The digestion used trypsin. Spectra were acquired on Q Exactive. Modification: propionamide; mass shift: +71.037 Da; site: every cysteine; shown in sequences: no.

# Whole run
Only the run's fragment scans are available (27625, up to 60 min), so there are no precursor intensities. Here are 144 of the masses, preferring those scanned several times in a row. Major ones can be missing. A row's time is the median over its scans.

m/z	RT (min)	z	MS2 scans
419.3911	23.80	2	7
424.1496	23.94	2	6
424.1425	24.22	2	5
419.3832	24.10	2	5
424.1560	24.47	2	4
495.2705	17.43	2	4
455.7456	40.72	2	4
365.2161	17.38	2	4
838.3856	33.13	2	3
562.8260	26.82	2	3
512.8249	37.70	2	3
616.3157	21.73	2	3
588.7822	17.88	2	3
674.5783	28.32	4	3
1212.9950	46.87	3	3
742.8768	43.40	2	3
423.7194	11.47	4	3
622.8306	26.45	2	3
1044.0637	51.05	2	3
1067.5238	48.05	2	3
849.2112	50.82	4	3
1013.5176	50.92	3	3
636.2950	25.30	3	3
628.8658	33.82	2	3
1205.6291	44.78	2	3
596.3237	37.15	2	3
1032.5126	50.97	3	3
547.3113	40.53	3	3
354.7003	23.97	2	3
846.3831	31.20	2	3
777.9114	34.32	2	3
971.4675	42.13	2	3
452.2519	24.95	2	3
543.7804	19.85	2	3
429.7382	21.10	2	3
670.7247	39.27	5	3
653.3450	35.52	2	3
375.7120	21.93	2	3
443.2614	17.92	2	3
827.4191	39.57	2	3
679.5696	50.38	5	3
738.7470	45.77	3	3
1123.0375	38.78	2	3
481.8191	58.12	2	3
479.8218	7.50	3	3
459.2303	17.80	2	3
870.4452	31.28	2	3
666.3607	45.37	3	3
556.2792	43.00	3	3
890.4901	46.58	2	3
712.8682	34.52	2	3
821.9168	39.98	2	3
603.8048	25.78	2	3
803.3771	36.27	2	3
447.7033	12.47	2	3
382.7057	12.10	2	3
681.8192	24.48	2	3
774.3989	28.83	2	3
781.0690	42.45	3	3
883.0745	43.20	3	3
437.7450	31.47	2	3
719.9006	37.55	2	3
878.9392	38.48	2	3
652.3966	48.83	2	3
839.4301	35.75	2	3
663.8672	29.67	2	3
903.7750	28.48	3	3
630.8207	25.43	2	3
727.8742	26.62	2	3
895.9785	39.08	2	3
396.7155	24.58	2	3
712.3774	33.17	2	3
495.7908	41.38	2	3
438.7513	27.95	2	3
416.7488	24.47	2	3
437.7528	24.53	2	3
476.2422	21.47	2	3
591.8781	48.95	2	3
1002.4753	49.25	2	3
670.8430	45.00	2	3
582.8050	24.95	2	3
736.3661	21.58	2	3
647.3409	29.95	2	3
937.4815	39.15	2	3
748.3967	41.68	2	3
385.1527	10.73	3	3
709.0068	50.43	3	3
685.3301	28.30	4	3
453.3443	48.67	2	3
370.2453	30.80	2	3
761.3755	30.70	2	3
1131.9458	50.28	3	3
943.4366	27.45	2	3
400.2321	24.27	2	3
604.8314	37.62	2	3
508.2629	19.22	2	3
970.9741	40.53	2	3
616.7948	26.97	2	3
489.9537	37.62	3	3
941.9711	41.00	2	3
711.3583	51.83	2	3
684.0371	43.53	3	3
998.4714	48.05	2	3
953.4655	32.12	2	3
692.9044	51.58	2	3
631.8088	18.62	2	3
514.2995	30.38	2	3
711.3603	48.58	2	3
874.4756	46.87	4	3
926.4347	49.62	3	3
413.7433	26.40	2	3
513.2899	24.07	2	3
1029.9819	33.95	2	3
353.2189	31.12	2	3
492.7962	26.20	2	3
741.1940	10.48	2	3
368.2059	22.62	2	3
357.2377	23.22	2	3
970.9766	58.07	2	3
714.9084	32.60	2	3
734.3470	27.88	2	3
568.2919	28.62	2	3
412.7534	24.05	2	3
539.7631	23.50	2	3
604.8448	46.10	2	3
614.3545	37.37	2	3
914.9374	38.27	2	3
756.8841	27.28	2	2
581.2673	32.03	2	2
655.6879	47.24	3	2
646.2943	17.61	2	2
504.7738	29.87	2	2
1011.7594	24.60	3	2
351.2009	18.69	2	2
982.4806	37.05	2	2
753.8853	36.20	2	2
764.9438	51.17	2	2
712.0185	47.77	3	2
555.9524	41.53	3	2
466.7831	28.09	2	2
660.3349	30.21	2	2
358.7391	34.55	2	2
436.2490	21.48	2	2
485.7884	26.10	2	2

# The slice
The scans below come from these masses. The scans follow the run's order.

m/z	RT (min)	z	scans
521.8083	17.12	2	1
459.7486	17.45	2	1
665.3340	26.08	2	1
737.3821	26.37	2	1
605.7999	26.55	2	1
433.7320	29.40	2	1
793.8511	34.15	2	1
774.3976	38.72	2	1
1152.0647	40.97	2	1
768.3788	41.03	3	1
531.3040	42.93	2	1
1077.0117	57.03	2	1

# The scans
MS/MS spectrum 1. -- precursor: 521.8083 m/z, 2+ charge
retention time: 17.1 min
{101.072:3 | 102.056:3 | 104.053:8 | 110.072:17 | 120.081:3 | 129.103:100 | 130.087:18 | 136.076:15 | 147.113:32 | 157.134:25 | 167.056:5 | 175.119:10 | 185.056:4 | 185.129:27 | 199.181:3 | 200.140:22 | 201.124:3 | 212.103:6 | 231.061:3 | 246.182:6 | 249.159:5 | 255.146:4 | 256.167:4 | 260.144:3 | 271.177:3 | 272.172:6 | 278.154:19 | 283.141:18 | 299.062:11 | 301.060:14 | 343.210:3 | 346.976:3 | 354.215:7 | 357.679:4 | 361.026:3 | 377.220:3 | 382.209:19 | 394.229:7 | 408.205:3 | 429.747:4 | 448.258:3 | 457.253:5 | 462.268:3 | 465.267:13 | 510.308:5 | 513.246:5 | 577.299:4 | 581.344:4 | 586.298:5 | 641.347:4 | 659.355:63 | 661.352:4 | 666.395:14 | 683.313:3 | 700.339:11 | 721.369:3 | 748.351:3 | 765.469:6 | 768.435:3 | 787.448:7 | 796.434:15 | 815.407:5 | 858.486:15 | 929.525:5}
Peak annotations:
imm M 104.053
y_1-H2O 129.103
y_1-NH3 130.087
y_1 147.113
a_2 157.134
b_2 185.129
internal-AK 200.140
internal-PN 212.103
b_3 256.167
y_2-H2O 260.144
internal-AAK 271.177
y_2 278.154
internal-PNA 283.141
y_3 377.220
internal-PNAV 382.209
y_7²⁺ 394.229
y_8²⁺ 429.747
y_4 448.258
y_9²⁺ 465.267
internal-PNAVM 513.246
y_6 659.355
b_7 666.395
b_8 765.469
y_7 787.448
y_8 858.486
y_9 929.525
Proposed peptide: LAAKPNAVMK
Probability: 99%
Probable co-eluting peptide: DDLNENAPR (2+, m/z 522.24): y_1 175.119, b_2 231.061, y_2 272.172, y_3 343.210, y_4 457.253, y_5 586.298, y_6 700.339

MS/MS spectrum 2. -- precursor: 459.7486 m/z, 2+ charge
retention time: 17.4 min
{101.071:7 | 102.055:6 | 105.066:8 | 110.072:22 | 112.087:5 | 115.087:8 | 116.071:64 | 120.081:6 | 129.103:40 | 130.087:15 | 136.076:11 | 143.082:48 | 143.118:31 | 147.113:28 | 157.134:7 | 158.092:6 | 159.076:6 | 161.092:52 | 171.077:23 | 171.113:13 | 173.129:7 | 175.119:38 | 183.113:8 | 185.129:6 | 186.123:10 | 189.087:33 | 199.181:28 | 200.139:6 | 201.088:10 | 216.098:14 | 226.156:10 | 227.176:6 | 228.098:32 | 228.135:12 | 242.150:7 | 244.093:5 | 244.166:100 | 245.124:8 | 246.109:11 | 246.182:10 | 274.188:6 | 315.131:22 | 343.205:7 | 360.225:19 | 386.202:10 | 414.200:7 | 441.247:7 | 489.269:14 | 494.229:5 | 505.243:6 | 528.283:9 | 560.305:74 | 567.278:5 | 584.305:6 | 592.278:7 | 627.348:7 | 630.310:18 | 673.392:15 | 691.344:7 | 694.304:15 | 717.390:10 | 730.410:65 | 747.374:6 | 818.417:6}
Peak annotations:
imm E 102.055
y_1-H2O 129.103
y_1-NH3 130.087
y_1 147.113
a_2 161.092
b_2-H2O 171.077
b_2 189.087
b_3-H2O 228.098
internal-GIA 242.150
b_3 246.109
y_2 246.182
internal-AEN 315.131
y_3 360.225
internal-AENV 414.200
y_4 489.269
y_5 560.305
y_6 673.392
y_7 730.410
Proposed peptide: STGIAENVK
Probability: 99%

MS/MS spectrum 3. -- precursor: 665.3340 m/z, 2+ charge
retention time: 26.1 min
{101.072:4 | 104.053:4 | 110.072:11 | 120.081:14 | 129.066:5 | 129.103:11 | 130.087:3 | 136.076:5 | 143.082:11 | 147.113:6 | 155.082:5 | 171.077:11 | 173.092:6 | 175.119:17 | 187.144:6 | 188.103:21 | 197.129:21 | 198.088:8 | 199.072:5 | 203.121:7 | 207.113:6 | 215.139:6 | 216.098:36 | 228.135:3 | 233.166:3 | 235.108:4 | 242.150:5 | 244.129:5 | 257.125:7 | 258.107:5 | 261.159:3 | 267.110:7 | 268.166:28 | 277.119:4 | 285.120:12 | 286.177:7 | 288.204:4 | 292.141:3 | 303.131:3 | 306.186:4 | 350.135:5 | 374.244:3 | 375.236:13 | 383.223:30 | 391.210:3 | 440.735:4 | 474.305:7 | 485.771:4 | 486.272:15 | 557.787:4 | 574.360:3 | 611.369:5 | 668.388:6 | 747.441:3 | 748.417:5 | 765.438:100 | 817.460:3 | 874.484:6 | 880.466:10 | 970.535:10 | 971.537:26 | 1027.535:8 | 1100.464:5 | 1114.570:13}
Peak annotations:
imm H 110.072
imm F 120.081
internal-PG 155.082
y_1 175.119
a_2 188.103
b_2-H2O 198.088
b_2-NH3 199.072
internal-SF-CO 207.113
b_2 216.098
internal-SF 235.108
b_3-H2O 285.120
y_2 288.204
internal-PGH 292.141
b_3 303.131
internal-SFD 350.135
y_3 375.236
y_7²⁺ 383.223
internal-PGHV 391.210
y_8²⁺ 440.735
y_4 474.305
y_10²⁺ 557.787
y_5 611.369
y_6 668.388
y_7-NH3 748.417
y_7 765.438
y_8 880.466
y_9 1027.535
y_10 1114.570
Proposed peptide: NTSFDPGHVSIR
Probability: 99%

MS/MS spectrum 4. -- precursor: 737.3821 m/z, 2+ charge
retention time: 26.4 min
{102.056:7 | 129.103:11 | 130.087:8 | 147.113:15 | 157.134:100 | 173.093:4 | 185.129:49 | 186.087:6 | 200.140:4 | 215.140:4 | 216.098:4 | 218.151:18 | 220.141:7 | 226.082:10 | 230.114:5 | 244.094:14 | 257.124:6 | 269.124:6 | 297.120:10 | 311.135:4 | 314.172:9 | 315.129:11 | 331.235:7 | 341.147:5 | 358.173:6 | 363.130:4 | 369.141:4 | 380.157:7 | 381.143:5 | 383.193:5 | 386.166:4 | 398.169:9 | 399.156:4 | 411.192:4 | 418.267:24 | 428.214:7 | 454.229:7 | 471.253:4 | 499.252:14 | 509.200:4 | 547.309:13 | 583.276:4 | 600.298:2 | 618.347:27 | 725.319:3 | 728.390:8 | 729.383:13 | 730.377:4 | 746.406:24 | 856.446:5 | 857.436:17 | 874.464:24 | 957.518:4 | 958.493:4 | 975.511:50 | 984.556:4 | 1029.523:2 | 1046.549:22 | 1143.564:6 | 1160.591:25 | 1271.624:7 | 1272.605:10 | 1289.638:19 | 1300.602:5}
Peak annotations:
imm E 102.056
y_1-H2O 129.103
y_1-NH3 130.087
y_1 147.113
a_2 157.134
internal-AT 173.093
b_2 185.129
internal-NA 186.087
y_2-H2O 200.140
internal-EN-CO 216.098
y_2 218.151
internal-EN-H2O 226.082
internal-TQ 230.114
internal-EN 244.094
internal-QQ 257.124
internal-ENA-H2O 297.120
b_3 314.172
internal-ENA 315.129
y_3 331.235
internal-TQQ 358.173
b_4-NH3 411.192
y_4 418.267
b_4 428.214
b_5 499.252
y_5 547.309
b_6-NH3 583.276
b_6 600.298
y_6 618.347
y_7-NH3 729.383
y_7 746.406
y_8-H2O 856.446
y_8-NH3 857.436
y_8 874.464
y_9-NH3 958.493
y_9 975.511
y_10-NH3 1029.523
y_10 1046.549
y_11-NH3 1143.564
y_11 1160.591
y_12-H2O 1271.624
y_12-NH3 1272.605
y_12 1289.638
Proposed peptide: AIENATQQAESLAK
Probability: 99%

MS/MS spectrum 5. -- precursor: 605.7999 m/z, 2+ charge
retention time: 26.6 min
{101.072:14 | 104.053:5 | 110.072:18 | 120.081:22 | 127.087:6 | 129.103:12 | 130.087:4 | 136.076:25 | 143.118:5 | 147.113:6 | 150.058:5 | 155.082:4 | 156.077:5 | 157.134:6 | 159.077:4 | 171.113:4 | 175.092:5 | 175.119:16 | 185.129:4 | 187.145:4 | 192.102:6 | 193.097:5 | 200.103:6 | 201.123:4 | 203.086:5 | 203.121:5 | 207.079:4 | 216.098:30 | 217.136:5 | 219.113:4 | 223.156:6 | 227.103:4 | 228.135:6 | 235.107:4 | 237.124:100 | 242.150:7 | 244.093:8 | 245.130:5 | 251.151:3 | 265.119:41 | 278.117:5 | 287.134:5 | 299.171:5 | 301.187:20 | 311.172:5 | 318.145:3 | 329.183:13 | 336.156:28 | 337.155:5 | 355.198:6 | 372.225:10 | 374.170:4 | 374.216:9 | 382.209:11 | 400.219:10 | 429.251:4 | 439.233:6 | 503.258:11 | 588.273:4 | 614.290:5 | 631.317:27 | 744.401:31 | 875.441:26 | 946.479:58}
Peak annotations:
imm Q 101.072
imm M 104.053
imm Y 136.076
internal-AM-CO 175.092
y_1 175.119
internal-AQ 200.103
internal-AM 203.086
internal-YA 235.107
a_2 237.124
internal-LQ 242.150
b_2 265.119
b_3-H2O 318.145
b_3 336.156
y_3 374.216
y_4 503.258
y_5-NH3 614.290
y_5 631.317
y_6 744.401
y_7 875.441
y_8 946.479
Proposed peptide: TYAMLQEAQR
Probability: 99%

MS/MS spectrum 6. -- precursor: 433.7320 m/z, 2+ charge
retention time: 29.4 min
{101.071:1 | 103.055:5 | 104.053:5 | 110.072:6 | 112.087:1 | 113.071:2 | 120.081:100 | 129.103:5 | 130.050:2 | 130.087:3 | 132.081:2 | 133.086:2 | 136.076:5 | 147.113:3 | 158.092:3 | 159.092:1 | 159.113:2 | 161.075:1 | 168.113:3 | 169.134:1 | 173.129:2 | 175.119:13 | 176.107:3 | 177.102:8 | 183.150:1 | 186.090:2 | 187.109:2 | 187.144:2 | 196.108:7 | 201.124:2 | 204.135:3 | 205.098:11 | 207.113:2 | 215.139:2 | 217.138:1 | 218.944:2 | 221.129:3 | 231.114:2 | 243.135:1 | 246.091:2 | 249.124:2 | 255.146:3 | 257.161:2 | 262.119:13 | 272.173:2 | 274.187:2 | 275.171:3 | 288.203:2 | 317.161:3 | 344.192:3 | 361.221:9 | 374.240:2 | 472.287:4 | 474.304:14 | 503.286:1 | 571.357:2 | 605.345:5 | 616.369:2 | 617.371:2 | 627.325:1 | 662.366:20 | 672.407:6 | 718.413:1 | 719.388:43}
Peak annotations:
imm M 104.053
imm R-NH3 112.087
imm F 120.081
y_1-NH3 158.092
internal-SV-CO 159.113
internal-IS-CO 173.129
y_1 175.119
a_2 177.102
internal-SV 187.109
internal-IS 201.124
b_2 205.098
internal-GGM 246.091
y_2-NH3 257.161
b_3 262.119
y_2 274.187
y_3-NH3 344.192
y_3 361.221
y_4 474.304
y_5 605.345
y_6 662.366
y_7 719.388
Proposed peptide: FGGMISVR
Probability: 99%

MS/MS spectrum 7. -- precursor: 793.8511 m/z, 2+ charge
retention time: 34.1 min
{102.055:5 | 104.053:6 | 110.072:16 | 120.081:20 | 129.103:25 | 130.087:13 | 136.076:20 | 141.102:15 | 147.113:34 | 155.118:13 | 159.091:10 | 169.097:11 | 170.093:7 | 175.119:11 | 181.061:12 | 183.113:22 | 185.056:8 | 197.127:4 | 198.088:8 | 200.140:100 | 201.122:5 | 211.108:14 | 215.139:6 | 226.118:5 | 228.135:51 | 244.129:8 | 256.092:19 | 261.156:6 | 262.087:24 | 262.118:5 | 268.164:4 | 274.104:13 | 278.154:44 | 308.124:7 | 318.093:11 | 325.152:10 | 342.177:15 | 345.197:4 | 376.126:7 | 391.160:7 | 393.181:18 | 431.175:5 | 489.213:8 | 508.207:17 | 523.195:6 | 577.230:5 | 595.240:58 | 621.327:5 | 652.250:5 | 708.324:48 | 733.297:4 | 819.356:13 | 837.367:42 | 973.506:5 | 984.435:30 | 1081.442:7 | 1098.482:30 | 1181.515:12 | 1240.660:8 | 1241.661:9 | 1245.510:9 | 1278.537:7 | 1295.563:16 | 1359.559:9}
Peak annotations:
imm E 102.055
imm M 104.053
imm F 120.081
y_1-H2O 129.103
y_1-NH3 130.087
y_1 147.113
internal-LS-H2O 183.113
a_2 200.140
internal-LS 201.122
b_2-NH3 211.108
b_2 228.135
internal-NM(ox) 262.087
internal-NF 262.118
y_2 278.154
internal-SDD 318.093
b_3-NH3 325.152
b_3 342.177
internal-NM(ox)N 376.126
internal-NFE 391.160
y_3 393.181
internal-LSDD 431.175
b_4 489.213
y_4 508.207
internal-NM(ox)NF 523.195
y_5-H2O 577.230
y_5 595.240
y_6 708.324
b_6-NH3 733.297
y_7-H2O 819.356
y_7 837.367
y_8 984.435
y_9-NH3 1081.442
y_9 1098.482
y_10-CH4SO 1181.515
y_10 1245.510
y_11-CH4SO 1295.563
y_11 1359.559
Proposed peptide: NLNM(ox)NFELSDDMK
Probability: 90%

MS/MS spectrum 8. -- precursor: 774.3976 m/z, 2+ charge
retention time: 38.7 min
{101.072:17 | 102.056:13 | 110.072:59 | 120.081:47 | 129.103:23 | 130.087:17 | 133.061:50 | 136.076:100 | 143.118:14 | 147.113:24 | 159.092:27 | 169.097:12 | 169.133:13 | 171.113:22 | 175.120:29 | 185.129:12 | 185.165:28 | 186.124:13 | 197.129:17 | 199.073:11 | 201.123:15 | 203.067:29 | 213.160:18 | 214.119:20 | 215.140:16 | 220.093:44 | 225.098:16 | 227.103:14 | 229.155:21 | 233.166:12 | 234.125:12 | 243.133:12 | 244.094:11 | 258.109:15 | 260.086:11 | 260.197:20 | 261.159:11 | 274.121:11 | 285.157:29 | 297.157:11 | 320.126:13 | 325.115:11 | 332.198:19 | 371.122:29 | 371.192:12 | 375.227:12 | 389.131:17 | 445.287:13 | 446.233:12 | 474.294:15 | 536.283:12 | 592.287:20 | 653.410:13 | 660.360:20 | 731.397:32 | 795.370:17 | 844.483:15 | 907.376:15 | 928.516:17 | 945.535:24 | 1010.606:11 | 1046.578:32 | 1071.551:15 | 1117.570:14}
Peak annotations:
a_1 102.056
y_1-H2O 129.103
y_1-NH3 130.087
y_1 147.113
b_2-H2O 199.073
internal-AGE 258.109
y_2 260.197
b_4-H2O 371.122
internal-IAGE 371.192
y_3 375.227
b_4 389.131
y_4 474.294
y_6 660.360
y_7 731.397
y_8 844.483
y_9-NH3 928.516
y_9 945.535
y_10 1046.578
Proposed peptide: ESGDITTIAGEVDLK
Probability: 99%

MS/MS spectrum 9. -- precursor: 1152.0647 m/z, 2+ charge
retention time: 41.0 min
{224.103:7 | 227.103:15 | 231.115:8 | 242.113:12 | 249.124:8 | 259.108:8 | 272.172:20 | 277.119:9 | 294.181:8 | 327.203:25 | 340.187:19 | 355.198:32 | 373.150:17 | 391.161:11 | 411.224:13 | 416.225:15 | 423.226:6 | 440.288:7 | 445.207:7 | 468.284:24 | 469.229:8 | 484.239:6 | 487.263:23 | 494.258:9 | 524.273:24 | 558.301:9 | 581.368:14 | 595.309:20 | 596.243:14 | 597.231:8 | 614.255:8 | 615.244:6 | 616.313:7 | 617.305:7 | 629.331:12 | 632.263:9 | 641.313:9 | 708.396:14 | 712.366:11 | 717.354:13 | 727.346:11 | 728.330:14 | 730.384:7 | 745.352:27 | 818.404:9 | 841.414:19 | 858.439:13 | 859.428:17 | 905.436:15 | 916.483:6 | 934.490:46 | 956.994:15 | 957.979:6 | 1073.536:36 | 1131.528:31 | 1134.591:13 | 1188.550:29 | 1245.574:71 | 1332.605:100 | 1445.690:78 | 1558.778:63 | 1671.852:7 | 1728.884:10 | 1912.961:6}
Peak annotations:
internal-PSG-H2O 224.103
internal-PE 227.103
internal-PSG 242.113
a_2 249.124
b_2-H2O 259.108
y_2 272.172
b_2 277.119
internal-PSGI 355.198
b_3-H2O 373.150
b_3 391.161
y_4 416.225
internal-PSGII 468.284
y_5 487.263
internal-PSGIIL 581.368
b_6-H2O 614.255
b_6-NH3 615.244
y_6 616.313
b_6 632.263
y_7 717.354
b_7-H2O 727.346
b_7-NH3 728.330
b_7 745.352
y_8 818.404
b_8-NH3 841.414
b_8 858.439
y_9 905.436
y_20²⁺ 956.994
y_11 1131.528
y_12 1188.550
y_13 1245.574
y_14 1332.605
y_15 1445.690
y_16 1558.778
y_17 1671.852
y_18 1728.884
y_20 1912.961
Proposed peptide: EFNPSGIILSGGPESTTEAGSPR
Probability: 99%

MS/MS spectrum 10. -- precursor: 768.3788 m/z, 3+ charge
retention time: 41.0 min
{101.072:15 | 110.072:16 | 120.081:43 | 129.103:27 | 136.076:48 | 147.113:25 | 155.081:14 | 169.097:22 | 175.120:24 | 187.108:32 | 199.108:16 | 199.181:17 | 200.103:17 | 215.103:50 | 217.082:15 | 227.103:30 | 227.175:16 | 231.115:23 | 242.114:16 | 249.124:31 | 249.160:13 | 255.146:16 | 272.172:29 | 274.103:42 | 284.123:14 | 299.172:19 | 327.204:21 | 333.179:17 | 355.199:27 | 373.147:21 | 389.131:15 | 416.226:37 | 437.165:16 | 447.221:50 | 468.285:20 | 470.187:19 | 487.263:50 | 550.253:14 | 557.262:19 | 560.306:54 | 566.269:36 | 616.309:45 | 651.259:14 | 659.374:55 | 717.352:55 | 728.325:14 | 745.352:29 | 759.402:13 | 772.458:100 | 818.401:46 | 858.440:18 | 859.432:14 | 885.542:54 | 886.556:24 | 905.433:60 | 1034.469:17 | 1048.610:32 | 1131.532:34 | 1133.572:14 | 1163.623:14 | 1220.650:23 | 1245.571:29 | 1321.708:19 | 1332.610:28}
The same neutral mass as scan 9, at another charge and at about the same time. The peaks in common include scan 9's y_5, y_6, y_7, y_8, y_9, y_11, y_13 and y_14.
Peak annotations:
imm F 120.081
y_1 175.120
y_4-NH3²⁺ 200.103
internal-PSG 242.114
a_2 249.124
y_2-NH3 255.146
y_2 272.172
internal-GPE 284.123
internal-PSGI 355.199
b_3-H2O 373.147
y_4 416.226
internal-PSGII 468.285
y_5 487.263
y_11-H2O²⁺ 557.262
y_11²⁺ 566.269
y_6 616.309
y_7 717.352
b_7-NH3 728.325
b_7 745.352
y_8 818.401
b_8 858.440
y_9 905.433
y_10 1034.469
y_11 1131.532
y_13 1245.571
y_14 1332.610
Proposed peptide: EFNPSGIILSGGPESTTEAGSPR
Probability: 99%

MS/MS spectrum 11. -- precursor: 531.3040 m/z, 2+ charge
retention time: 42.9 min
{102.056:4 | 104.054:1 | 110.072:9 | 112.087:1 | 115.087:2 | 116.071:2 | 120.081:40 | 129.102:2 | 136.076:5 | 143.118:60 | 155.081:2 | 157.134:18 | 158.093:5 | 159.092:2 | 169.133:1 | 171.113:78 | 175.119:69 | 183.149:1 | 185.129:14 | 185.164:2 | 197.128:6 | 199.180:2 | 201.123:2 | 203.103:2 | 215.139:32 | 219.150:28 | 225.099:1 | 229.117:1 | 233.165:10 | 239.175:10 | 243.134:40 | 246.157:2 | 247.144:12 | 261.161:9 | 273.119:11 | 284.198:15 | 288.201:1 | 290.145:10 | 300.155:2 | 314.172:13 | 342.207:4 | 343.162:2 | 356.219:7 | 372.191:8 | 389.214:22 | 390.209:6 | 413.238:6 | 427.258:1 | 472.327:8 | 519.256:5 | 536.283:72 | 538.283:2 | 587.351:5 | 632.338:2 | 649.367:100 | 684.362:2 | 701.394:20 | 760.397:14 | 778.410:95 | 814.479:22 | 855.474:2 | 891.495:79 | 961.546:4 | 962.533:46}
Peak annotations:
imm E 102.056
imm R-NH3 112.087
imm F 120.081
a_2 143.118
internal-AL-CO 157.134
y_1-NH3 158.093
b_2 171.113
y_1 175.119
internal-AL 185.129
internal-LE-CO 215.139
internal-FV-CO 219.150
internal-LF-CO 233.165
internal-LE 243.134
internal-FV 247.144
internal-LF 261.161
y_2-NH3 273.119
b_3 284.198
y_2 290.145
internal-ALE 314.172
internal-LEL 356.219
y_3-NH3 372.191
y_3 389.214
b_4 413.238
internal-ALEL 427.258
y_4-NH3 519.256
y_4 536.283
y_5-NH3 632.338
y_5 649.367
y_6-H2O 760.397
y_6 778.410
y_7 891.495
y_8 962.533
Proposed peptide: VALELFVDR
Probability: 99%

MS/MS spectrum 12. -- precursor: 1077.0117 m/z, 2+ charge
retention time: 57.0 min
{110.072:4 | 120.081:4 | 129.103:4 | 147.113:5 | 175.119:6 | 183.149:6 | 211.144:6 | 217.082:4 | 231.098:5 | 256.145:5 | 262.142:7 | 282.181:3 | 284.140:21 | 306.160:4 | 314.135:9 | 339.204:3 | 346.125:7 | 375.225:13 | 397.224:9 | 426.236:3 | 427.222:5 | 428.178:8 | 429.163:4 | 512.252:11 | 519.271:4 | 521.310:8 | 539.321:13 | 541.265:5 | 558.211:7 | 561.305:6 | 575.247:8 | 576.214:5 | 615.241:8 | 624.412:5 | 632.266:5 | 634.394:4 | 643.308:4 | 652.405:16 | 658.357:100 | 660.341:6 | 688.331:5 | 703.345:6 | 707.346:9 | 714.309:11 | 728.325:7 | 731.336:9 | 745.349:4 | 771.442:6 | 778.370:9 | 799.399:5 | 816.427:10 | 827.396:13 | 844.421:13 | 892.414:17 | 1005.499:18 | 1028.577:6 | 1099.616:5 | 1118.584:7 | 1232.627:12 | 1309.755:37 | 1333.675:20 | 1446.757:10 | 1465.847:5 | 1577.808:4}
Peak annotations:
y_1 175.119
b_2 231.098
y_2 306.160
internal-ESE 346.125
b_4-H2O 429.163
y_4 519.271
b_5-H2O 558.211
b_5 576.214
y_7 778.370
y_8 892.414
y_9 1005.499
y_10 1118.584
y_11 1232.627
y_12 1333.675
y_13 1446.757
y_14 1577.808
Proposed peptide: TESEEMLTNLLNAGMNVMR
Probability: 99%
Probable co-eluting peptide: LPTDNFGVPLAGSLIPWIDK (2+, m/z 1077.09): y_1 147.113, b_2 211.144, y_2 262.142, y_3 375.225, b_4 427.222, b_5 541.265, y_4 561.305, y_5 658.357, b_6 688.331, b_7 745.349, y_6 771.442, b_8 844.421, y_9 1028.577, y_10 1099.616, y_12 1309.755, y_14 1465.847

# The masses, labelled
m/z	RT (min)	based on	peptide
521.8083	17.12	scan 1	LAAKPNAVMK
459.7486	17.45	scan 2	STGIAENVK
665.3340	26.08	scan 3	NTSFDPGHVSIR
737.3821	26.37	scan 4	AIENATQQAESLAK
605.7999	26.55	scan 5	TYAMLQEAQR
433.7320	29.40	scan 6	FGGMISVR
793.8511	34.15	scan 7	NLNM(ox)NFELSDDMK
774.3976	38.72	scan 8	ESGDITTIAGEVDLK
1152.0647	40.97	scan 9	EFNPSGIILSGGPESTTEAGSPR
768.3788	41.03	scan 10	EFNPSGIILSGGPESTTEAGSPR
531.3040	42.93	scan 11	VALELFVDR
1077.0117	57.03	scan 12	TESEEMLTNLLNAGMNVMR